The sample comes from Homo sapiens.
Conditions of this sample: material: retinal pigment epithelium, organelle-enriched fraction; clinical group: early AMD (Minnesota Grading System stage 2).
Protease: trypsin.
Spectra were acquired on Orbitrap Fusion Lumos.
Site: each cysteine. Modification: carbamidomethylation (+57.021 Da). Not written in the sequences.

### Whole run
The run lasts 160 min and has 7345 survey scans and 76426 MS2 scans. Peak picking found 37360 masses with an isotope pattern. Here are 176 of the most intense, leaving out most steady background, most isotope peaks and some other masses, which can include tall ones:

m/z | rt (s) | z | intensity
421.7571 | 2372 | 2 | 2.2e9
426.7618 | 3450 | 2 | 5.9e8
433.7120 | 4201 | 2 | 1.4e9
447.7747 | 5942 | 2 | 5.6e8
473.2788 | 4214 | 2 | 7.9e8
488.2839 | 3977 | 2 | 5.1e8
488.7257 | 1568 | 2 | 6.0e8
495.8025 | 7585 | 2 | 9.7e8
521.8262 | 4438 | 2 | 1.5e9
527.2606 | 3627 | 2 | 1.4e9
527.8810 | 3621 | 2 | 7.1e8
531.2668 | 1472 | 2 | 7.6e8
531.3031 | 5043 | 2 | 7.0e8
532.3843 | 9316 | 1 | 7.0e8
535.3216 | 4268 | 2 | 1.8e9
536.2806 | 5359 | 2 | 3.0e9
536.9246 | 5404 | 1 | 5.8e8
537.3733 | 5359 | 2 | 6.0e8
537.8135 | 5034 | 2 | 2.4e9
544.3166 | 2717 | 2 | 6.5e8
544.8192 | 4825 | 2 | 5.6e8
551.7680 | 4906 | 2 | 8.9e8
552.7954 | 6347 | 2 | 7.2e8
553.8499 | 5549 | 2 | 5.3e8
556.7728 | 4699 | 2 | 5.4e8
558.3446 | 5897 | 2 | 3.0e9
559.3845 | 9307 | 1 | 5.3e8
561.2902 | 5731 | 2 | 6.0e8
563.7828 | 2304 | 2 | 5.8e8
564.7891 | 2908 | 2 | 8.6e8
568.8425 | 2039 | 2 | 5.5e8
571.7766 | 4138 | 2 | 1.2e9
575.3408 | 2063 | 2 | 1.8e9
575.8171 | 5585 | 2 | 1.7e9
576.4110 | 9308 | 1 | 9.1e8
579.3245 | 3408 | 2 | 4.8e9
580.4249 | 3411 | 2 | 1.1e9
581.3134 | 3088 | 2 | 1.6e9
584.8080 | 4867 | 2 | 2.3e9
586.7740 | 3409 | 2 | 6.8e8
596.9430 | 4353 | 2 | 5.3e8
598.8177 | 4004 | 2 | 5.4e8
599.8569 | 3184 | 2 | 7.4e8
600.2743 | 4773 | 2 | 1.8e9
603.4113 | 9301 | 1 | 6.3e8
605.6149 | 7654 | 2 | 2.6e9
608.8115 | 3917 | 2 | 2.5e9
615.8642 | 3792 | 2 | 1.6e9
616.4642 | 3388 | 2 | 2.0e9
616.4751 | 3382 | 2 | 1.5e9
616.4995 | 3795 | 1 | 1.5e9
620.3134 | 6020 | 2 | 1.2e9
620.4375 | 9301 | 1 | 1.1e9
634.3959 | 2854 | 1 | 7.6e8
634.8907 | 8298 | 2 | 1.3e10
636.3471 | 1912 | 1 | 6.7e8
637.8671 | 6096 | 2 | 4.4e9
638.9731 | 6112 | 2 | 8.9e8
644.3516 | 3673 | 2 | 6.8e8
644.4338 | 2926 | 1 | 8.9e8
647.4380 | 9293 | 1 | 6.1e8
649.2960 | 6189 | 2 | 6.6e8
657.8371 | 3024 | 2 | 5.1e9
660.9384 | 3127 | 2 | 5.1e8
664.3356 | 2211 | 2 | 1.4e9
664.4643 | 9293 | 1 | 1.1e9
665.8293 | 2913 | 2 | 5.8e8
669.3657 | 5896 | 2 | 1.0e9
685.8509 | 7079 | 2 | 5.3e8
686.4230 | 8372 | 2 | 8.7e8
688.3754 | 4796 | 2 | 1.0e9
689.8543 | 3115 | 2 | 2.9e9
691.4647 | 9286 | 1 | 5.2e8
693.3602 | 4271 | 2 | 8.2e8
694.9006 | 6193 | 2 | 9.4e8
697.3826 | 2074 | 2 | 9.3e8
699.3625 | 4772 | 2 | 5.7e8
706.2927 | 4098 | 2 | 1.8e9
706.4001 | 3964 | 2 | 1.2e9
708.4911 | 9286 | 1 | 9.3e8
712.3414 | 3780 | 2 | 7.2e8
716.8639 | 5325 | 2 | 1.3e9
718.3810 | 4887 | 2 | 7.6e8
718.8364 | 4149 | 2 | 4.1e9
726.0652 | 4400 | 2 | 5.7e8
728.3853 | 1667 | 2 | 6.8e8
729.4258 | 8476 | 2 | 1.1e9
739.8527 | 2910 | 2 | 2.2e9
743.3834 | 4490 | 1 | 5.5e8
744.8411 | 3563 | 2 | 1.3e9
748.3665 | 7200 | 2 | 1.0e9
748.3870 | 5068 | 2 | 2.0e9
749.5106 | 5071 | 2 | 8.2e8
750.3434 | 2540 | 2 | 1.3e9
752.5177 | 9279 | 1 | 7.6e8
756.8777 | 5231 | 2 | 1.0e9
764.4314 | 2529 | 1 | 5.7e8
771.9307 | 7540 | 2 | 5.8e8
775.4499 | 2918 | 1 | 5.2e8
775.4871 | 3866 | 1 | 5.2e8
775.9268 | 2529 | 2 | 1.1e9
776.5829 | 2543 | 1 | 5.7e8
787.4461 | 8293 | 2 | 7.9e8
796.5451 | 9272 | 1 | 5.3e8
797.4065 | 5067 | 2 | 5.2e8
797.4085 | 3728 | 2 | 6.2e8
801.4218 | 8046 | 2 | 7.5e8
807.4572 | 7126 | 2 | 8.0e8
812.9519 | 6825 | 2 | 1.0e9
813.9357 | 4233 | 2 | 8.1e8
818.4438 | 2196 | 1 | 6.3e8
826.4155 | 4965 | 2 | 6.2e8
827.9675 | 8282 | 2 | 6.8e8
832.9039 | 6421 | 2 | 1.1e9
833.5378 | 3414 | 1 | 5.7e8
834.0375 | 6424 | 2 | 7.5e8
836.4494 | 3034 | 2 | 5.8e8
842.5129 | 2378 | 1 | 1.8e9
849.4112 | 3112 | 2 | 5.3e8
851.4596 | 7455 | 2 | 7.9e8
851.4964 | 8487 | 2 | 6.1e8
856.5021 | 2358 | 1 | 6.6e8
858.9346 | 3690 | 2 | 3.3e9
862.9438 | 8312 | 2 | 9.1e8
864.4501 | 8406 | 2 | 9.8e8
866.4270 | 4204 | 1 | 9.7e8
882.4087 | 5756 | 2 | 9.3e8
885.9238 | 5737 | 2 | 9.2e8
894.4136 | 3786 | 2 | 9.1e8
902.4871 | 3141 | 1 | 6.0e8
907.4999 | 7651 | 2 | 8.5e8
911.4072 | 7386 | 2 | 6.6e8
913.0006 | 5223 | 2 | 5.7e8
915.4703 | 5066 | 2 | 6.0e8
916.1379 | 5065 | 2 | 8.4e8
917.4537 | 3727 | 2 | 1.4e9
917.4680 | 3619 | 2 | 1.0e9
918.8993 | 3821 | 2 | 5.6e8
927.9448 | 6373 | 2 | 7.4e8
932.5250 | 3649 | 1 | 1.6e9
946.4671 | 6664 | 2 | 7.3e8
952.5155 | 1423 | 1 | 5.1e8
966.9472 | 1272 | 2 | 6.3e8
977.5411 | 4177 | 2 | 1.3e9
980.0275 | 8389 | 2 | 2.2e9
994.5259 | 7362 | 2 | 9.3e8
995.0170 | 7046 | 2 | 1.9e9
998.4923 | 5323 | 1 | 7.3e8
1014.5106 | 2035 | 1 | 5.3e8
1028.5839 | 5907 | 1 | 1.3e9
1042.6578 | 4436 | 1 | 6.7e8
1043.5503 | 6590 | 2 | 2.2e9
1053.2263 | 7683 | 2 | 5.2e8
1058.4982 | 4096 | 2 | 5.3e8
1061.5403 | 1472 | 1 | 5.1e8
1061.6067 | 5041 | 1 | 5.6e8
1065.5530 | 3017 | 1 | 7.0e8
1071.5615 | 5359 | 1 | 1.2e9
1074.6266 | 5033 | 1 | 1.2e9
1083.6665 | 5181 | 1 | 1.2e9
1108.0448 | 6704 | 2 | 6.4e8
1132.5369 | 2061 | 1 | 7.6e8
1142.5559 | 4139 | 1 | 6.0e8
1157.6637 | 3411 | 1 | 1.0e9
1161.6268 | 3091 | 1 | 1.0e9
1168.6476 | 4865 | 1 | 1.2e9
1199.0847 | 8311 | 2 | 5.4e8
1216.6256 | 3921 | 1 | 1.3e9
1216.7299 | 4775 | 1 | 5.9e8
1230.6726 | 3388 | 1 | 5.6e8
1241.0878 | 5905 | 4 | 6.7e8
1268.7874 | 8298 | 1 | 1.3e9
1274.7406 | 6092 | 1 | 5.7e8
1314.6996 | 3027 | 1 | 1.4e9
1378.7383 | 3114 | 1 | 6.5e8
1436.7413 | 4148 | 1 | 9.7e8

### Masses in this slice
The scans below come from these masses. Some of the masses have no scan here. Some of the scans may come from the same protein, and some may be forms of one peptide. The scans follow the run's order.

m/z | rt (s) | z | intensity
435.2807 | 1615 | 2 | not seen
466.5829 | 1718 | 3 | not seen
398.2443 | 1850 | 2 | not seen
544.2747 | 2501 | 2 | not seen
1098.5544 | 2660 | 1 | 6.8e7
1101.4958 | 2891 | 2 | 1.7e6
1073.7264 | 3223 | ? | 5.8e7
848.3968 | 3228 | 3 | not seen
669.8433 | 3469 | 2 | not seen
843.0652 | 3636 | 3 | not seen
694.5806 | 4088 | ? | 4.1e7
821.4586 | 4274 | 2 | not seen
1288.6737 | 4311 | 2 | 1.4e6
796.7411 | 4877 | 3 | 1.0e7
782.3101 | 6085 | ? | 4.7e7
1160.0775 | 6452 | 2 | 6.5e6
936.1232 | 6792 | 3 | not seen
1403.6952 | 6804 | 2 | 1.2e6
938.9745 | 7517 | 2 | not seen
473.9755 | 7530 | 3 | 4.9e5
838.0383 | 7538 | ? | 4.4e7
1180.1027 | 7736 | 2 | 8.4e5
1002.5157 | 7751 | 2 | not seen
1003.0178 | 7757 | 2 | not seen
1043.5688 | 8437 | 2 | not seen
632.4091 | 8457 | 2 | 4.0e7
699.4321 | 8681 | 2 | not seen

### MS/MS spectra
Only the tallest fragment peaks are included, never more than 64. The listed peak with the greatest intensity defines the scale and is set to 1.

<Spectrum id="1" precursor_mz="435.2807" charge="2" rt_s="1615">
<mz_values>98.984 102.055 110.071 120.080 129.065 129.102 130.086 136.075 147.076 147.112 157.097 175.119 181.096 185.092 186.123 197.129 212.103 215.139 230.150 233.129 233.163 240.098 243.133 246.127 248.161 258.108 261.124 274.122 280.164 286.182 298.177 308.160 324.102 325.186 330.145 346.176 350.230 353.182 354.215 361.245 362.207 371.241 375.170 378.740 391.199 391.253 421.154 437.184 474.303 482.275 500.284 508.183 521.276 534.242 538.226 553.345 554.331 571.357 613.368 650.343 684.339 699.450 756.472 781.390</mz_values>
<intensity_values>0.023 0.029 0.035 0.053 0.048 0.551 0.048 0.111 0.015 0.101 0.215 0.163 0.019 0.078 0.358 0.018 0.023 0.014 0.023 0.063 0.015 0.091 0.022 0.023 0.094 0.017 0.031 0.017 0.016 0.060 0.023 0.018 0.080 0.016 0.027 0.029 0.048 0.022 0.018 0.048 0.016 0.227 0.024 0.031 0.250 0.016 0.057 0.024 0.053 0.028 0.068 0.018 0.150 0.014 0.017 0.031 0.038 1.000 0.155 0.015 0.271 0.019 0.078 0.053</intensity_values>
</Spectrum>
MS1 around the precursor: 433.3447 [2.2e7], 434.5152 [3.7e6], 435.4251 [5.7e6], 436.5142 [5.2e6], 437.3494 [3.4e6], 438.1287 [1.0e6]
Potential peptides:
- LGKPSLVR [secure]
From: ATPase family AAA domain-containing protein 3A (ATAD3A, Q9NVI7) (or a close relative)
Labelled peaks: y1 = 175.119, int. PSL-H2O = 280.164, y5++ = 286.182, int. PSL = 298.177, y6++ = 350.230, y7++ = 378.740, y4 = 474.303, y5-H2O = 553.345, y5-NH3 = 554.331, y5 = 571.357, y6 = 699.450, y7 = 756.472

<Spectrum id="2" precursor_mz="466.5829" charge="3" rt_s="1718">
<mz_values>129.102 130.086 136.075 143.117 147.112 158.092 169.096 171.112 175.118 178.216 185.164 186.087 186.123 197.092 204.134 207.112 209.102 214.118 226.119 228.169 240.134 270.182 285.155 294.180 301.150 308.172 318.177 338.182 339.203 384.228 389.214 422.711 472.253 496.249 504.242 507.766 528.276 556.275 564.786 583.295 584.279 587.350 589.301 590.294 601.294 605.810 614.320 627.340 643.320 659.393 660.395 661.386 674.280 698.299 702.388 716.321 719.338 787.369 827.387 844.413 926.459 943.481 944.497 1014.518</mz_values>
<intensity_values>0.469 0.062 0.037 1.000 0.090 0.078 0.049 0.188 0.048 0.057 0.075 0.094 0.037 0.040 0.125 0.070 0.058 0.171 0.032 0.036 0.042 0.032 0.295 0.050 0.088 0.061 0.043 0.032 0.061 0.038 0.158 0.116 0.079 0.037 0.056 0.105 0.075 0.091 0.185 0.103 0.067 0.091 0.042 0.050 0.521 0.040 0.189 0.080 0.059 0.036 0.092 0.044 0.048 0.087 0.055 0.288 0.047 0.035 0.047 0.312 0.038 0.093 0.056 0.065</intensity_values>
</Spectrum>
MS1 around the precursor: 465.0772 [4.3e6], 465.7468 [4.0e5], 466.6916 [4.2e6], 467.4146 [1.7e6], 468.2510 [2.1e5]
Potential peptides:
- GIVNAVKDPDANGK [secure]
From: NADH dehydrogenase [ubiquinone] 1 alpha subcomplex subunit 9, mitochondrial (NDUFA9, Q16795)
Labelled peaks: y1-H2O = 129.102, y1-NH3 = 130.086, a2 = 143.117, y1 = 147.112, int. NA-CO = 158.092, b2 = 171.112, int. NA = 186.087, y2-H2O = 186.123, y2 = 204.134, int. VN = 214.118, int. VK = 228.169, b3 = 270.182, int. VNA = 285.155, y6++ = 301.150, y3 = 318.177, b4 = 384.228, y4 = 389.214, y8++ = 422.711, y5 = 504.242, y10++ = 507.766, y11-NH3++ = 556.275, y11++ = 564.786, b12-NH3++ = 589.301, y6 = 601.294, y12-NH3++ = 605.810, y12++ = 614.320, y7 = 716.321, y8-NH3 = 827.387, y8 = 844.413, y9-NH3 = 926.459, y9 = 943.481, y10 = 1014.518

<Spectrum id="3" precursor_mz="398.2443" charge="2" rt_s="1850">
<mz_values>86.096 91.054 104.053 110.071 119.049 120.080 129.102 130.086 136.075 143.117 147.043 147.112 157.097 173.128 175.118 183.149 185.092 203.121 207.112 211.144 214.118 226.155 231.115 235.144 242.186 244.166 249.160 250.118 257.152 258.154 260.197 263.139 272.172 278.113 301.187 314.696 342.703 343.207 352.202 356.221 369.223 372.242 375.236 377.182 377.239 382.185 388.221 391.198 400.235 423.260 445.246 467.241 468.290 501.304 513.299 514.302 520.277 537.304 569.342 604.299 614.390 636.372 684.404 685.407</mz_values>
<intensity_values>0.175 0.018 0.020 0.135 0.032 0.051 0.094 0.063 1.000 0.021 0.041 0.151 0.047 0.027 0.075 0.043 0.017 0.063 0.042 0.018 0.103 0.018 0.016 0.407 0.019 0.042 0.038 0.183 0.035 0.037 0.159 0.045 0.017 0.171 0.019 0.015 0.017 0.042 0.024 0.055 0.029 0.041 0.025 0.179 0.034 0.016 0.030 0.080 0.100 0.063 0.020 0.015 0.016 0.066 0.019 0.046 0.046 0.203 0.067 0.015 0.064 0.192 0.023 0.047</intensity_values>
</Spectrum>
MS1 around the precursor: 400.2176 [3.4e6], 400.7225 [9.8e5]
Potential peptides:
- KPVQAPR [probable]
From: Solute carrier family 12 member 5 (SLC12A5, Q9H2X9)
Labelled peaks: y1 = 175.118, b2 = 226.155, y2 = 272.172, y3 = 343.207

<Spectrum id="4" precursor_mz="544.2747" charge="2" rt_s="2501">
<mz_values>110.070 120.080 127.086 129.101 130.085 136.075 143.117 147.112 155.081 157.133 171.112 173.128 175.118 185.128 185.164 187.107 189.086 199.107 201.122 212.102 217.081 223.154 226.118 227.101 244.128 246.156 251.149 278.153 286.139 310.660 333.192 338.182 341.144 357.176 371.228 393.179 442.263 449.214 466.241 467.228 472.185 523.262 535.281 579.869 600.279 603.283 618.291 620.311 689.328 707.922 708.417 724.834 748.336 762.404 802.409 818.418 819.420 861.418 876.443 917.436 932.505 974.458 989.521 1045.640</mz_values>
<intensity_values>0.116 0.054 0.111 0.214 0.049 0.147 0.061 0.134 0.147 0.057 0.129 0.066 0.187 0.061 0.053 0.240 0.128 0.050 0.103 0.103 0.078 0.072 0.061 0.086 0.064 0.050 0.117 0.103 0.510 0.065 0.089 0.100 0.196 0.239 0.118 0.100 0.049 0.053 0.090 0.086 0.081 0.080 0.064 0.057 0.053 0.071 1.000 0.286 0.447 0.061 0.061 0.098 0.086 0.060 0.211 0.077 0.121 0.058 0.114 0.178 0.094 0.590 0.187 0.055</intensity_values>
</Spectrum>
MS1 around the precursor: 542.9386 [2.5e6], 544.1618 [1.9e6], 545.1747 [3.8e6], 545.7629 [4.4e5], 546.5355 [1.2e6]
Potential peptides:
- IGDLAPQDMK [secure]
From: Rho GTPase-activating protein 18 (ARHGAP18, Q8N392)
Labelled peaks: y1-H2O = 129.101, y1-NH3 = 130.085, a2 = 143.117, y1 = 147.112, int. LA-CO = 157.133, b2 = 171.112, int. LA = 185.128, int. PQ = 226.118, y2 = 278.153, b3 = 286.139, int. PQD = 341.144, int. GDLA = 357.176, y3 = 393.179, int. PQDM = 472.185, y5-H2O = 600.279, y5 = 618.291, y6 = 689.328, y7 = 802.409, y8 = 917.436, y9 = 974.458

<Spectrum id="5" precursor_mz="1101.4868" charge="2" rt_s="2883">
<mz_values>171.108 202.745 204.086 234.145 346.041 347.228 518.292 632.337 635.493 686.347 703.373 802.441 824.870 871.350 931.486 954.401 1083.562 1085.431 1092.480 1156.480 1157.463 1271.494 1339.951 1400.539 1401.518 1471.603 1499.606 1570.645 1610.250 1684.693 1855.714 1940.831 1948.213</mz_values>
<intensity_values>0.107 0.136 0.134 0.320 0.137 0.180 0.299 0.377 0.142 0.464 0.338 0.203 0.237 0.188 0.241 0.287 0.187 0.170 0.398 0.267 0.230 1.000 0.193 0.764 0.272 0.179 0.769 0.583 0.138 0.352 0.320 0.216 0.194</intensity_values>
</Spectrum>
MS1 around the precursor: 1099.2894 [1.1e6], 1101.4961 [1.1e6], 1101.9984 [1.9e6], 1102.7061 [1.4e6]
Potential peptides:
- [Gln->pyro-Glu]-QAQQDRDEMADEVANGNLSK [secure]
From: Myosin-14 (MYH14, Q7Z406)
Labelled peaks: y2 = 234.145, y3 = 347.228, y5 = 518.292, y6 = 632.337, y7-NH3 = 686.347, y7 = 703.373, y8 = 802.441, b16++ = 871.350, y9 = 931.486, b8 = 954.401, b9 = 1085.431, precursor-H2O++ = 1092.480, b10 = 1156.480, b11 = 1271.494, b12 = 1400.539, a13 = 1471.603, b13 = 1499.606, b14 = 1570.645, b15 = 1684.693

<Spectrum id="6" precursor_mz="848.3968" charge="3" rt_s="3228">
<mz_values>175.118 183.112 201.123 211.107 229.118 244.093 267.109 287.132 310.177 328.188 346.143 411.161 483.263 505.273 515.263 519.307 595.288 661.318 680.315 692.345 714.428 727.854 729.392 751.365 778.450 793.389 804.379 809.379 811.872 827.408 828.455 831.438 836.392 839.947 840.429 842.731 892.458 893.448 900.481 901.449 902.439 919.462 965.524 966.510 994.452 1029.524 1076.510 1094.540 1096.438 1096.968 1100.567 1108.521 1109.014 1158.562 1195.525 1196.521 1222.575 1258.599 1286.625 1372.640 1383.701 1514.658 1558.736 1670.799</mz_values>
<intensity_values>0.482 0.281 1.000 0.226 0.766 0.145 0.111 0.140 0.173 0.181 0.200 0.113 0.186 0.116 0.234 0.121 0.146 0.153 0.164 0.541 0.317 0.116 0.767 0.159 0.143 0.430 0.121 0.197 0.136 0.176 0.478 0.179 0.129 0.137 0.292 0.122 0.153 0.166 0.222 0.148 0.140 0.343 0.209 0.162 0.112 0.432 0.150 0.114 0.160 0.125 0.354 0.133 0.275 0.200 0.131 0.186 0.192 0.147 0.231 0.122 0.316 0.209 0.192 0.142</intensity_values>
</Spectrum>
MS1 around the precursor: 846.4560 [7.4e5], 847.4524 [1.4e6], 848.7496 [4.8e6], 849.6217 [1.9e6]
Potential peptides:
- EVVAGSHELGQDYEHVTM[Oxidation]LQER [probable]
From: Spectrin beta chain, non-erythrocytic 1 (SPTBN1, Q01082)
Labelled peaks: y1 = 175.118, a2 = 201.123, b2-H2O = 211.107, b2 = 229.118, int. QD = 244.093, int. HE = 267.109, y2-NH3 = 287.132, b3-H2O = 310.177, b3 = 328.188, int. GSHE = 411.161, y8-CH4SO++ = 483.263, y8++ = 515.263, y10++ = 661.318, y5 = 692.345, y6-CH4SO = 729.392, y6 = 793.389, b8 = 809.379, y7-CH4SO = 828.455, precursor-NH3+++ = 842.731, y7 = 892.458, y8-CH4SO = 965.524, y8 = 1029.524, y19-CH4SO++ = 1076.510, y19++ = 1108.521, y19++ isotope = 1109.014, y9 = 1158.562, b12 = 1222.575, b14 = 1514.658

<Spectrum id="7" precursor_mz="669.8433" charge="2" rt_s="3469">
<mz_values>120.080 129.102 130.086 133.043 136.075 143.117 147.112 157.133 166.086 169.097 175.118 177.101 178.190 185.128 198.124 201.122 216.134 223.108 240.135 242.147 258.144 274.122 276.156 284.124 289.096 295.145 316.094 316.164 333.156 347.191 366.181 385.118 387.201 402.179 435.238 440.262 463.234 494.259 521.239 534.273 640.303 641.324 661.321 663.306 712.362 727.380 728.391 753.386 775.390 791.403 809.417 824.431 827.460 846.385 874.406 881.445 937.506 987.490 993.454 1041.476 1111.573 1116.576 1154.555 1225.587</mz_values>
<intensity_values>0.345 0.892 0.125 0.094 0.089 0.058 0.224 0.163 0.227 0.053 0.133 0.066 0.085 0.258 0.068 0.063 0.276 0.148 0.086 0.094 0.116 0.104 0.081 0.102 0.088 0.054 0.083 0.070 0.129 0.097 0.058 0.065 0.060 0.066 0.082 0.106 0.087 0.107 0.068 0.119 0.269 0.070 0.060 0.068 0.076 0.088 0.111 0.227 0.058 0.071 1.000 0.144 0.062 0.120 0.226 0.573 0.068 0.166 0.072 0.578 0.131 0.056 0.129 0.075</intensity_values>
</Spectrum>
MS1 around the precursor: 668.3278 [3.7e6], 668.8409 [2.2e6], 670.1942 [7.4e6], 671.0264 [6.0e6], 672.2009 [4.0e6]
Potential peptides:
- IAICGAISTYNR [secure]
From: Prostaglandin reductase 1 (PTGR1, Q14914)
Labelled peaks: imm C(cam) = 133.043, imm Y = 136.075, a2 = 157.133, y1 = 175.118, b2 = 185.128, int. GAI = 242.147, int. CGA = 289.096, int. AICG = 402.179, y9++ = 521.239, y5 = 640.303, y6 = 753.386, y7 = 824.431, y8 = 881.445, y9 = 1041.476, y10 = 1154.555, y11 = 1225.587

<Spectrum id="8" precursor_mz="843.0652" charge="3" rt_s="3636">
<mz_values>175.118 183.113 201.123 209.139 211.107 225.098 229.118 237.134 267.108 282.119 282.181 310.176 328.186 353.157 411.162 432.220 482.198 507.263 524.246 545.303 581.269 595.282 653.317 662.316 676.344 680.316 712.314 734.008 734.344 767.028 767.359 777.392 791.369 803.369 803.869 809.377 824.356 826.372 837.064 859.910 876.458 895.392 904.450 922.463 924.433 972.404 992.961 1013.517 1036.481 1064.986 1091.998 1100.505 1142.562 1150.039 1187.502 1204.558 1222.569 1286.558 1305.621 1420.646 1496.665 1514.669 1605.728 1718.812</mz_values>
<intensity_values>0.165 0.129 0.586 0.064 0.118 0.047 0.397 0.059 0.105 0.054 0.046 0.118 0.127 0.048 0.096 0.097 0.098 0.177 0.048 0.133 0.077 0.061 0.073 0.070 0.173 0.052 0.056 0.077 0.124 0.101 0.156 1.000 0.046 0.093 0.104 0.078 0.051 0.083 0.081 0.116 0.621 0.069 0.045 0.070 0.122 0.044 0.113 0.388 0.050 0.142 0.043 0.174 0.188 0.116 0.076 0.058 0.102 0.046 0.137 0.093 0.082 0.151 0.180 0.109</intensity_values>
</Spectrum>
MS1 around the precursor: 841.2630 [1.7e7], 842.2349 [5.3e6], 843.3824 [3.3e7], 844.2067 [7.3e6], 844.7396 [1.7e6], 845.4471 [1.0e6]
Against scan 6, the neutral mass is about 15.99 Da lighter. Recurring here: scan 6's b2, b3, b8, b12, b14 and y1. Shifted by that mass, divided by the ion's charge: scan 6's y5 to 676.344, y6 to 777.392, y7 to 876.458, y8 to 1013.517, y8++ to 507.263.
Potential peptides:
- EVVAGSHELGQDYEHVTMLQER [secure]
From: Spectrin beta chain, non-erythrocytic 1 (SPTBN1, Q01082)
Labelled peaks: y1 = 175.118, a2 = 201.123, int. HV-CO = 209.139, b2-H2O = 211.107, int. SH = 225.098, b2 = 229.118, int. HV = 237.134, int. HE = 267.108, int. GSH = 282.119, b3-H2O = 310.176, b3 = 328.186, int. AGSH = 353.157, int. GSHE = 411.162, y3 = 432.220, y8++ = 507.263, y4 = 545.303, y10++ = 653.317, y5 = 676.344, y19+++ = 734.008, y19+++ isotope = 734.344, y20+++ = 767.028, y20+++ isotope = 767.359, y6 = 777.392, b8-H2O = 791.369, y13++ = 803.369, y13++ isotope = 803.869, b8 = 809.377, b15++ = 826.372, precursor-H2O+++ = 837.064, y14++ = 859.910, y7 = 876.458, b9-H2O = 904.450, b9 = 922.463, y15++ = 924.433, y16++ = 992.961, y8 = 1013.517, y17++ = 1036.481, y18++ = 1064.986, y19-NH3++ = 1091.998, y19++ = 1100.505, y9 = 1142.562, y20++ = 1150.039, b12-H2O = 1204.558, b12 = 1222.569, y10 = 1305.621, y11 = 1420.646, b14-H2O = 1496.665, b14 = 1514.669, y13 = 1605.728, y14 = 1718.812

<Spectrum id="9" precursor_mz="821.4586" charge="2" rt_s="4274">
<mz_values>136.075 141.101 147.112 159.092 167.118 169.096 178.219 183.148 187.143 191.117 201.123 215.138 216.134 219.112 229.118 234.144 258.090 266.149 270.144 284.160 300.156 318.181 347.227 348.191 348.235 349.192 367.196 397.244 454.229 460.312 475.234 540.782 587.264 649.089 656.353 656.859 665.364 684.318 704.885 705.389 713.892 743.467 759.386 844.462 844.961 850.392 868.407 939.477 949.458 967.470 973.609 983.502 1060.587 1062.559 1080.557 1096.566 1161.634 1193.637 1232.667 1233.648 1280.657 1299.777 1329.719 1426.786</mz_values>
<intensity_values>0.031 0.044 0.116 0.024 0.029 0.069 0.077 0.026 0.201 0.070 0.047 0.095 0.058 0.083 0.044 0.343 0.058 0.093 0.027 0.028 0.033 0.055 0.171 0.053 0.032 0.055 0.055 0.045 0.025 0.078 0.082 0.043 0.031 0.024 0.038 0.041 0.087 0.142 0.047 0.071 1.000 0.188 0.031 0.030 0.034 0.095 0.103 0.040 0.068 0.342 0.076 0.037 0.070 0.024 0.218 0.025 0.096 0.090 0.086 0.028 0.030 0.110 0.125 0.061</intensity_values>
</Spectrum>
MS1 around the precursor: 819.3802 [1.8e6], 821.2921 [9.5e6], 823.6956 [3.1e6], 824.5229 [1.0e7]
Potential peptides: no confident match
Some peaks fit a peptide that may have been co-isolated: TLPPATSTEPSVILSK/2 at m/z 820.96, with y1 = 147.112, b2 = 215.138, y2 = 234.144, y3 = 347.227, y4 = 460.312, y7 = 743.467, y10 = 1060.587, y11 = 1161.634, y12 = 1232.667, y13 = 1329.719, y14 = 1426.786

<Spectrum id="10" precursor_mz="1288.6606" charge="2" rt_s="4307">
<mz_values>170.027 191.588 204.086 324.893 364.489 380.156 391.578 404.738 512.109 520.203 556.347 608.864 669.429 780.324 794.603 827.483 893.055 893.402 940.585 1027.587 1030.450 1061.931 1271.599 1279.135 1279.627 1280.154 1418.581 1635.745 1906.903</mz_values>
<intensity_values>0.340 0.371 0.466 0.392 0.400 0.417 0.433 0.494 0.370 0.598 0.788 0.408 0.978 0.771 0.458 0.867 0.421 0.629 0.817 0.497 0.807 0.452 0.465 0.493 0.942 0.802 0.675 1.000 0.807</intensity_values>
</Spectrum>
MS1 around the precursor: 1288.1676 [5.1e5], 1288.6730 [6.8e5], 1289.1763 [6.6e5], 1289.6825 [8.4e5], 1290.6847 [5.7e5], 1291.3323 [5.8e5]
Potential peptides:
- KKDALLSALSIQNYHLECNETK as its M+1 isotope [probable]
From: Spectrin beta chain, non-erythrocytic 1 (SPTBN1, Q01082)
Labelled peaks: b5 = 556.347, b6 = 669.429, y6 = 780.324, y7 = 893.402, b9 = 940.585, y8 = 1030.450, y11-NH3 = 1418.581, y13 = 1635.745, y16 = 1906.903

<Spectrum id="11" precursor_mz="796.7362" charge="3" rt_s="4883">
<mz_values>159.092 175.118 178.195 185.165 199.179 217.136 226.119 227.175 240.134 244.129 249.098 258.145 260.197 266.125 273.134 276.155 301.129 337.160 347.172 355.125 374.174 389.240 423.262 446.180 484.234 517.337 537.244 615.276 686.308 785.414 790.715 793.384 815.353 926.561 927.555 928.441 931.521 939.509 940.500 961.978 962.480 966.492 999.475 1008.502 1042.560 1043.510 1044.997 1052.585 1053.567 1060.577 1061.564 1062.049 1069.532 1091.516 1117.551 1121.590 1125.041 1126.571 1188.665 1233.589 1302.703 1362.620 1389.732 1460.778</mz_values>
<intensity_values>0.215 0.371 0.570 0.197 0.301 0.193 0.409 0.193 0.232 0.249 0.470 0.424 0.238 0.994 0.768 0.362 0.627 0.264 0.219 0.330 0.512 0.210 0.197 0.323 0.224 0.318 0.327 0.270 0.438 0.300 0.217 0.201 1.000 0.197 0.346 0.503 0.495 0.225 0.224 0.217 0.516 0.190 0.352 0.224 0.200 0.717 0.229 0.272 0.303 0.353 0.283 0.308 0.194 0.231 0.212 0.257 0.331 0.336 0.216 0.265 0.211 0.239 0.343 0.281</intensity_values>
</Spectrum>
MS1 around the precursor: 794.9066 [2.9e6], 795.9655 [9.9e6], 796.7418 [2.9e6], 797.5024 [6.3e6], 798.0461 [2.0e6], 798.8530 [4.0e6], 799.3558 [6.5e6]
Potential peptides:
- HQAFMAELASNKEWLDKIEK [secure]
From: Spectrin beta chain, non-erythrocytic 1 (SPTBN1, Q01082)
Labelled peaks: imm W = 159.092, int. DK = 244.129, b2-NH3 = 249.098, y2-H2O = 258.145, b2 = 266.125, y2 = 276.155, b3 = 337.160, int. QAF = 347.172, y3 = 389.240, b4 = 484.234, y4 = 517.337, b5 = 615.276, b6 = 686.308, b7 = 815.353, b8 = 928.441, y7 = 931.521, b9 = 999.475, y8-H2O = 1042.560, y8 = 1060.577, y18++ = 1062.049, y19-NH3++ = 1117.551, y9 = 1188.665, y10 = 1302.703, y11 = 1389.732, y12 = 1460.778

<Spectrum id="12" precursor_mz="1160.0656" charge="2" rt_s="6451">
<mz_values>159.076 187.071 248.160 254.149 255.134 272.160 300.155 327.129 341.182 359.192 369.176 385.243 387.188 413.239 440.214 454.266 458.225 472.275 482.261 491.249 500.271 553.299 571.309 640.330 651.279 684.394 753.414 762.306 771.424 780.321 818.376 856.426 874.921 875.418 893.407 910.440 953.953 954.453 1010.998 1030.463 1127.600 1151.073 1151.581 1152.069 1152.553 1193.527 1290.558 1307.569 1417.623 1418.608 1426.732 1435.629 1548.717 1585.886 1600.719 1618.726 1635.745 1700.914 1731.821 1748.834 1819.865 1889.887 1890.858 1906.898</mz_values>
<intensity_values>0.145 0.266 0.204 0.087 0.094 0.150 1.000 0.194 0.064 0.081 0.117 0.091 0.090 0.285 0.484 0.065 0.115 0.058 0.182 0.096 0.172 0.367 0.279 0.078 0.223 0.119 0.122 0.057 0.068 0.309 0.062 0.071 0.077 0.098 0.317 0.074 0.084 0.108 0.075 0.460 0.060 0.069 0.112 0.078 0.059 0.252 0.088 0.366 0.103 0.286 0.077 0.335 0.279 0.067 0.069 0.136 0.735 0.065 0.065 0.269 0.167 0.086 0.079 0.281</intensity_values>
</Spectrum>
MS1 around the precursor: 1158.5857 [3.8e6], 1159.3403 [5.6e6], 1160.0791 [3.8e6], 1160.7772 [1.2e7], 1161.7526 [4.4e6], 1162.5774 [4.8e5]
Potential peptides:
- DALLSALSIQNYHLECNETK [secure]
From: Spectrin beta chain, non-erythrocytic 1 (SPTBN1, Q01082)
Labelled peaks: a2 = 159.076, b2 = 187.071, y2 = 248.160, a3 = 272.160, b3 = 300.155, y3-H2O = 359.192, a4 = 385.243, b4 = 413.239, a5 = 472.275, b5-H2O = 482.261, y4 = 491.249, b5 = 500.271, b6-H2O = 553.299, b6 = 571.309, y5 = 651.279, b7 = 684.394, b8-H2O = 753.414, y6-H2O = 762.306, b8 = 771.424, y6 = 780.321, y13++ = 818.376, y14++ = 874.921, y14++ isotope = 875.418, y7 = 893.407, y15++ = 910.440, y16++ = 953.953, y16++ isotope = 954.453, y8 = 1030.463, precursor-H2O++ = 1151.073, precursor-H2O++ isotope = 1151.581, y9 = 1193.527, y10 = 1307.569, y11-H2O = 1417.623, y11-NH3 = 1418.608, b13 = 1426.732, y11 = 1435.629, y12 = 1548.717, y13-NH3 = 1618.726, y13 = 1635.745, y14-NH3 = 1731.821, y14 = 1748.834, y15 = 1819.865, y16-NH3 = 1889.887, y16 = 1906.898

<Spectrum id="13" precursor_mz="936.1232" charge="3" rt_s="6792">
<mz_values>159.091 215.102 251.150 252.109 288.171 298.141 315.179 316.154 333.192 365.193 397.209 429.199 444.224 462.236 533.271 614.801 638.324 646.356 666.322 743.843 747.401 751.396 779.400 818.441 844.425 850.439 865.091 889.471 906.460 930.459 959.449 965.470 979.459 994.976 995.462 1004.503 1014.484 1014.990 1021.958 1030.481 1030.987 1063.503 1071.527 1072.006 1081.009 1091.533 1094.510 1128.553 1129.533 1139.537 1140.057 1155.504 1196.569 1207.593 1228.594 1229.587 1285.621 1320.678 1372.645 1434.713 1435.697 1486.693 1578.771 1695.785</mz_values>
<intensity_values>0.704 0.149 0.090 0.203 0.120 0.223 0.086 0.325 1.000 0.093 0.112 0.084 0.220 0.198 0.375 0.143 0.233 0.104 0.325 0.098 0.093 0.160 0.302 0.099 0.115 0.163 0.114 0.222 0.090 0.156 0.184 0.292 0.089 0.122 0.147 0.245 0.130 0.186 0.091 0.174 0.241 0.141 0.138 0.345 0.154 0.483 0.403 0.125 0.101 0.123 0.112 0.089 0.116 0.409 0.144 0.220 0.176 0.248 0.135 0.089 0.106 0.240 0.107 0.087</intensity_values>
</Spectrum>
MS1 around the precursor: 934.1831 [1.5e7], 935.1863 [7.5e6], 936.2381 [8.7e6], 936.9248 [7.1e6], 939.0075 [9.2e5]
Potential peptides:
- VDTVNHLADELINSGHSDAATIAEWK [secure]
From: Spectrin beta chain, non-erythrocytic 1 (SPTBN1, Q01082)
Labelled peaks: imm W = 159.091, b2 = 215.102, int. HL = 251.150, int. NH = 252.109, b3-H2O = 298.141, y2-H2O = 315.179, b3 = 316.154, y2 = 333.192, int. NHL = 365.193, b4-H2O = 397.209, int. LADE = 429.199, y3-H2O = 444.224, y3 = 462.236, y4 = 533.271, y11++ = 614.801, a6 = 638.324, y5 = 646.356, b6 = 666.322, y14++ = 743.843, y6 = 747.401, b7 = 779.400, y7 = 818.441, b8 = 850.439, y8 = 889.471, precursor-NH3+++ = 930.459, b18++ = 959.449, b9 = 965.470, b19++ = 994.976, y9 = 1004.503, y19++ = 1014.484, y19++ isotope = 1014.990, b20++ = 1030.481, b20++ isotope = 1030.987, b21-H2O++ = 1072.006, b21++ = 1081.009, y10 = 1091.533, b10 = 1094.510, b22-H2O++ = 1128.553, y22++ = 1196.569, b11 = 1207.593, y11 = 1228.594, y12 = 1285.621, b12 = 1320.678, y13 = 1372.645, b13 = 1434.713, y14 = 1486.693, b15 = 1578.771

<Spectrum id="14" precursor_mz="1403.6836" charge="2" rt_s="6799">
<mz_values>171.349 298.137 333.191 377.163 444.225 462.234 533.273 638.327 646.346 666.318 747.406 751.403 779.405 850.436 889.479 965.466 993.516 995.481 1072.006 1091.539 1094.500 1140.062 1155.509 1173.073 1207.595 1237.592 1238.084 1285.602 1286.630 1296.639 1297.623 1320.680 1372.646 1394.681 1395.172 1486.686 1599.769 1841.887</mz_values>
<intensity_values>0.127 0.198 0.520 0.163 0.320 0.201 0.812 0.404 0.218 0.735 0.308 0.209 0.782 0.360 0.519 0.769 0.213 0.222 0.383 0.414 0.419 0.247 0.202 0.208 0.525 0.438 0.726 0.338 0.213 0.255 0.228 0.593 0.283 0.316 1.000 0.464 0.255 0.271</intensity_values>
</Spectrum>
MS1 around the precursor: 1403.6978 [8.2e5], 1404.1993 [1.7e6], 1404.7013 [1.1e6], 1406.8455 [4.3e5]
The same neutral mass as scan 13, in a different charge state and at about the same time. Shared peaks include scan 13's y4, y5, y6, y8, y10, y12, y13 and y14.
Potential peptides:
- VDTVNHLADELINSGHSDAATIAEWK [secure]
From: Spectrin beta chain, non-erythrocytic 1 (SPTBN1, Q01082)
Labelled peaks: b3-H2O = 298.137, y2 = 333.191, y3-H2O = 444.225, y3 = 462.234, y4 = 533.273, a6 = 638.327, y5 = 646.346, b6 = 666.318, y6 = 747.406, a7 = 751.403, b7 = 779.405, b8 = 850.436, y8 = 889.479, b9 = 965.466, b21-H2O++ = 1072.006, y10 = 1091.539, b10 = 1094.500, b23++ = 1173.073, b11 = 1207.595, b24++ = 1237.592, b24++ isotope = 1238.084, y12 = 1285.602, y24++ = 1296.639, b12 = 1320.680, y13 = 1372.646, precursor-H2O++ = 1394.681, precursor-NH3++ = 1395.172, y14 = 1486.686, y15 = 1599.769, y17 = 1841.887

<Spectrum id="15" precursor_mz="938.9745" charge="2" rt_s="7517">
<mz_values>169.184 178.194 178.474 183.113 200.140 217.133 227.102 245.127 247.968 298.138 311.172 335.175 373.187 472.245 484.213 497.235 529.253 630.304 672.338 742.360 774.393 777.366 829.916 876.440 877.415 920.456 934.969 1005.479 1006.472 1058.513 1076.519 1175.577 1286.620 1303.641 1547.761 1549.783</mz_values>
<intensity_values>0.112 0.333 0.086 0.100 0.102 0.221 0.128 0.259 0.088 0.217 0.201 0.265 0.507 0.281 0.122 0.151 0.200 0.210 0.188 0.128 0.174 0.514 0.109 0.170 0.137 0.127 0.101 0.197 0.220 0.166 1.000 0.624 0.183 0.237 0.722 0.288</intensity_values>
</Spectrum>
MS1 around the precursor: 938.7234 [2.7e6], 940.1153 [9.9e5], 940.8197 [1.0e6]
Potential peptides: no reliable match

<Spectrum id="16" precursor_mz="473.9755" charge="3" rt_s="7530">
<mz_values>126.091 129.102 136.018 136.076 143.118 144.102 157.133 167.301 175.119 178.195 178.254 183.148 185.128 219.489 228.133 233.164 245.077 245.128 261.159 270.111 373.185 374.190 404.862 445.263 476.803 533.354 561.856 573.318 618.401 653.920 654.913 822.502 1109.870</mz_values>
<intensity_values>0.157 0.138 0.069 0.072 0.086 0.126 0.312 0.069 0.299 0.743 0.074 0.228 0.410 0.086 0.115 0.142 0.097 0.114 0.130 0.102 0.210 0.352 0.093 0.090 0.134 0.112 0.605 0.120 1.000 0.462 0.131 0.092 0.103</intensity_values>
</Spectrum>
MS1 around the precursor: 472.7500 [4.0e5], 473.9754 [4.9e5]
Potential peptides:
- LALGLLQLLPGRR [secure]
From: G-protein coupled receptor 143 (GPR143, P51810)
Labelled peaks: a2 = 157.133, y1 = 175.119, b2 = 185.128, y8++ = 476.803, y9++ = 533.354, y10++ = 561.856, y11++ = 618.401, y12++ = 653.920, y7-NH3 = 822.502

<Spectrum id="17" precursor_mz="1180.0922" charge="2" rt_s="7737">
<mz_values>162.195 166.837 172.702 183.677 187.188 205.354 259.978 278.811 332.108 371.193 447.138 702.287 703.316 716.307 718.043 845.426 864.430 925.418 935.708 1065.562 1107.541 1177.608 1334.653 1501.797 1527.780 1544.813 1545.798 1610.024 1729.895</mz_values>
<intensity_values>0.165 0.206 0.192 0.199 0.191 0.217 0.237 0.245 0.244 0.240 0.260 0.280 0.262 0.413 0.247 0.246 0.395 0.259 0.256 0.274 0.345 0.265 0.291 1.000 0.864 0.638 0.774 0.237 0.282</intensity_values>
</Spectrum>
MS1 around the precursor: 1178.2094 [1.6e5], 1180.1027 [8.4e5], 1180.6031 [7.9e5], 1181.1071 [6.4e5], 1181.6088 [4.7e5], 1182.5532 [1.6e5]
Potential peptides:
- GVVDSEDLPLNISREMLQ[Deamidated]QSK [uncertain]
- GVVDSEDLPLNISREMLQQ[Deamidated]SK [outside chance]
From: Heat shock protein HSP 90-alpha (HSP90AA1, P07900) (or a close relative), if the peptide is right
Labelled peaks, taking the likeliest candidate: int. DSE = 332.108, b4 = 371.193, int. DSED = 447.138, b7 = 702.287, y7 = 864.430, y9 = 1107.541, y11 = 1334.653, y13-NH3 = 1527.780, y13 = 1544.813

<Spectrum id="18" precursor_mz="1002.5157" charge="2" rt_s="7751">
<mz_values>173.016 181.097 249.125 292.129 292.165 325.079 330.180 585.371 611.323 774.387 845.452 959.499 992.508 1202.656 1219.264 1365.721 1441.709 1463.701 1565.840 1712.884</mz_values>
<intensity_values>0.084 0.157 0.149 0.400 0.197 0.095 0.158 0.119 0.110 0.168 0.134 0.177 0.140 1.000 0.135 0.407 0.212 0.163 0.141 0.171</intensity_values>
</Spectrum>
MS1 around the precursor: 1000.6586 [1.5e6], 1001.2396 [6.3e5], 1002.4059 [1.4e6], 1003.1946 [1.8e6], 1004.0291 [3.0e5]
Potential peptides:
- YQFSLYPIFMEGVGKPK [probable]
From: Leptin receptor (LEPR, P48357)
Labelled peaks: b2 = 292.129, y6 = 585.371, y8 = 845.452, y9 = 992.508, y11 = 1202.656, y12 = 1365.721, y14 = 1565.840, y15 = 1712.884

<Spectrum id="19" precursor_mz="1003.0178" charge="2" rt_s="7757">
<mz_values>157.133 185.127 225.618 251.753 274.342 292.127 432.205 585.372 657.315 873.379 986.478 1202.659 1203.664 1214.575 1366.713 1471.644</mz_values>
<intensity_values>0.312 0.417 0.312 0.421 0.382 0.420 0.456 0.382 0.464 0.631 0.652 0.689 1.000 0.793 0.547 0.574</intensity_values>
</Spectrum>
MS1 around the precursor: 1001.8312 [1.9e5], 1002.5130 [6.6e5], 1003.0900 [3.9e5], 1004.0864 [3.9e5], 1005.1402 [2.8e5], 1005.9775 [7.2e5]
Potential peptides:
- YQFSLYPIFMEGVGKPK as its M+1 isotope [uncertain]
From: Leptin receptor (LEPR, P48357), if the peptide is right
Labelled peaks: b2 = 292.127, y6 = 585.372, y11 = 1202.659, y11 isotope = 1203.664

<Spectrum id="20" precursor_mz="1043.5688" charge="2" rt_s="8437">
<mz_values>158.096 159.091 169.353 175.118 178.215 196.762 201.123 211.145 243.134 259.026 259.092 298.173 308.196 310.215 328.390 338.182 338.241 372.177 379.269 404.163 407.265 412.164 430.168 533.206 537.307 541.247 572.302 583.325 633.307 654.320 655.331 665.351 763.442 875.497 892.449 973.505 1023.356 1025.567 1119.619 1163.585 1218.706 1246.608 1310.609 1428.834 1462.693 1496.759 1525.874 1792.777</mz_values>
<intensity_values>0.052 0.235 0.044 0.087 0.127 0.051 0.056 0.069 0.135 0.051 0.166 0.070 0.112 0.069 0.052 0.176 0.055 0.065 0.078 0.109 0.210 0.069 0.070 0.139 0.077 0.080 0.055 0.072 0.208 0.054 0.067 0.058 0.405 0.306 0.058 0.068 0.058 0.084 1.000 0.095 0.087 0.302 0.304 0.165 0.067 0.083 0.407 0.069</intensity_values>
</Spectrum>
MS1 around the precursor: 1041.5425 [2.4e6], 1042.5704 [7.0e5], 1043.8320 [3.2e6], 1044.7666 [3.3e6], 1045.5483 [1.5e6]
Potential peptides:
- ISWSSPPLVPFPLQYQVK [probable]
From: Leptin receptor (LEPR, P48357)
Labelled peaks: imm W = 159.091, b2 = 201.123, int. PL = 211.145, int. PPL = 308.196, int. PLV = 310.215, int. PPLV = 407.265, y4 = 537.307, int. PFPLQ = 583.325, y5 = 665.351, y13++ = 763.442, y7 = 875.497, y9 = 1119.619, y10 = 1218.706, y12 = 1428.834, y13 = 1525.874

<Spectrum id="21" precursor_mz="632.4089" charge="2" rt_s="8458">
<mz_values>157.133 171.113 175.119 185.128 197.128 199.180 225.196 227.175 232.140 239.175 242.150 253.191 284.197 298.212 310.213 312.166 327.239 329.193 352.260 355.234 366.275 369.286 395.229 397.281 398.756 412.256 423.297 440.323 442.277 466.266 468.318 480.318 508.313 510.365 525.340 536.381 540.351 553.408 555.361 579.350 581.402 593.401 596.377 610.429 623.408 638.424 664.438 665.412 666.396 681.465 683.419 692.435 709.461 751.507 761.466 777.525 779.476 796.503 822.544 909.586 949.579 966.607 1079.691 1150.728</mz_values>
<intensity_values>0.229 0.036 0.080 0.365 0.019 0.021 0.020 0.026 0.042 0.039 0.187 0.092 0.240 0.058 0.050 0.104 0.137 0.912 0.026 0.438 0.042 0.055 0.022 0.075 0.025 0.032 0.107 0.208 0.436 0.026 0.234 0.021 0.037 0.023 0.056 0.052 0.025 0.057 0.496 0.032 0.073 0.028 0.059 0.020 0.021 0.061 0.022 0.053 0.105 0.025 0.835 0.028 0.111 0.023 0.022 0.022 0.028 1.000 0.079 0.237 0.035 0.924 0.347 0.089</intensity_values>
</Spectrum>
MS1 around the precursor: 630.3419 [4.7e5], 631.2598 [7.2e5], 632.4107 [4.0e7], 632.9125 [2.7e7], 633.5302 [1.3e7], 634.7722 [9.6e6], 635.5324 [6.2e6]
Relative to scan 16, this peptide measures about 156.10 Da lighter. Recurring here: that scan's b2 and y1. Shifted by that mass, divided by the ion's charge: scan 16's y8++ to 398.756 (y7++ here), y11++ to 540.351 (y10++ here).
Potential peptides:
- LALGLLQLLPGR [secure]
From: G-protein coupled receptor 143 (GPR143, P51810)
Labelled peaks: a2 = 157.133, int. LG = 171.113, y1 = 175.119, b2 = 185.128, int. LL-CO = 199.180, int. LL = 227.175, y2 = 232.140, int. LQ = 242.150, int. LGL = 284.197, b3 = 298.212, y3-NH3 = 312.166, a4 = 327.239, y3 = 329.193, b4 = 355.234, int. LGLL = 397.281, y7++ = 398.756, int. GLLQ = 412.256, a5 = 440.323, y4 = 442.277, b5 = 468.318, y10++ = 540.351, a6 = 553.408, y5 = 555.361, b6 = 581.402, precursor-H2O++ = 623.408, y6-NH3 = 666.396, a7 = 681.465, y6 = 683.419, b7-NH3 = 692.435, b7 = 709.461, y7-NH3 = 779.476, y7 = 796.503, b8 = 822.544, y8 = 909.586, y9-NH3 = 949.579, y9 = 966.607, y10 = 1079.691, y11 = 1150.728

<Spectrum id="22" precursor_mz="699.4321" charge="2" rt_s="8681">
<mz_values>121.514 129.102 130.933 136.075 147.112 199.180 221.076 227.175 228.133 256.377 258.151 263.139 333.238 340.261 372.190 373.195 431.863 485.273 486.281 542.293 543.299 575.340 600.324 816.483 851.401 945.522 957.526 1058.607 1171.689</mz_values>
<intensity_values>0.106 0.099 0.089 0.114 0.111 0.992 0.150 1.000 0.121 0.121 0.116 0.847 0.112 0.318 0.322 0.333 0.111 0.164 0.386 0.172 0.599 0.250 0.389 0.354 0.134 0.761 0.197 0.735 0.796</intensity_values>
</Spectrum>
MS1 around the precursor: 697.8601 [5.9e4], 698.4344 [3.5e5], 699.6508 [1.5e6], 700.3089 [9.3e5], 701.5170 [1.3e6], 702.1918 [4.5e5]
Potential peptides:
- LLILEQLLDSIK [secure]
From: HEAT repeat-containing protein 5A (HEATR5A, Q86XA9)
Labelled peaks: y1-H2O = 129.102, y1 = 147.112, a2 = 199.180, b2 = 227.175, b3 = 340.261, y5 = 575.340, y7 = 816.483, y8 = 945.522, y9 = 1058.607, y10 = 1171.689

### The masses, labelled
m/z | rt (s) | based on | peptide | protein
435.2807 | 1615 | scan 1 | LGKPSLVR | ATAD3A (or a close relative)
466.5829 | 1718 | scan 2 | GIVNAVKDPDANGK | NDUFA9
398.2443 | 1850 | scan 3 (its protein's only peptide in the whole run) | KPVQAPR | SLC12A5 (rests on one peptide)
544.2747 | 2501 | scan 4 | IGDLAPQDMK | ARHGAP18
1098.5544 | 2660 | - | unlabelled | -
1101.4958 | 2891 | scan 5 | [Gln->pyro-Glu]-QAQQDRDEMADEVANGNLSK | MYH14
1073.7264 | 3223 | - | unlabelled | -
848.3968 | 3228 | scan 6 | EVVAGSHELGQDYEHVTM[Oxidation]LQER | SPTBN1
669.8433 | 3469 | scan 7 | IAICGAISTYNR | PTGR1
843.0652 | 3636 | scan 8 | EVVAGSHELGQDYEHVTMLQER | SPTBN1
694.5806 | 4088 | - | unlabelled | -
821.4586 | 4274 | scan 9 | unlabelled | -
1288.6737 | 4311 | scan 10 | KKDALLSALSIQNYHLECNETK as its M+1 isotope | SPTBN1
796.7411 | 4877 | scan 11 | HQAFMAELASNKEWLDKIEK | SPTBN1
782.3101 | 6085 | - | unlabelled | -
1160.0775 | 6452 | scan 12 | DALLSALSIQNYHLECNETK | SPTBN1
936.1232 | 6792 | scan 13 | VDTVNHLADELINSGHSDAATIAEWK | SPTBN1
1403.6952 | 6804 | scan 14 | VDTVNHLADELINSGHSDAATIAEWK | SPTBN1
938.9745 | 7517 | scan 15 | unlabelled | -
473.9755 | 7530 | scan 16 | LALGLLQLLPGRR | GPR143
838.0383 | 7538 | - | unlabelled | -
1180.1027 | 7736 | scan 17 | GVVDSEDLPLNISREMLQ[Deamidated]QSK (only a guess) | HSP90AA1 (or a close relative), if the peptide is right
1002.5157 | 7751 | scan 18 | YQFSLYPIFMEGVGKPK | LEPR
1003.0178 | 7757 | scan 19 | YQFSLYPIFMEGVGKPK as its M+1 isotope (uncertain) | LEPR, if the peptide is right
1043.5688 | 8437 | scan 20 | ISWSSPPLVPFPLQYQVK | LEPR
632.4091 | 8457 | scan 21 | LALGLLQLLPGR | GPR143
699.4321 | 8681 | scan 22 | LLILEQLLDSIK | HEATR5A

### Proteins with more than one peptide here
- Scans 6, 8, 10, 11, 12, 13 and 14: 5 peptides of Spectrin beta chain, non-erythrocytic 1 (SPTBN1, Q01082). These scans cover residues 947-968, 1316-1335, 1718-1739 and 1755-1780 of its 2364 residues.
- Scans 16 and 21: 2 peptides of G-protein coupled receptor 143 (GPR143, P51810). These scans cover residues 41-53 of its 404 residues.
- Scans 18 and 20: 2 peptides of Leptin receptor (LEPR, P48357). These scans cover residues 255-272 and 807-823 of its 1165 residues. Scan 19 may belong here too.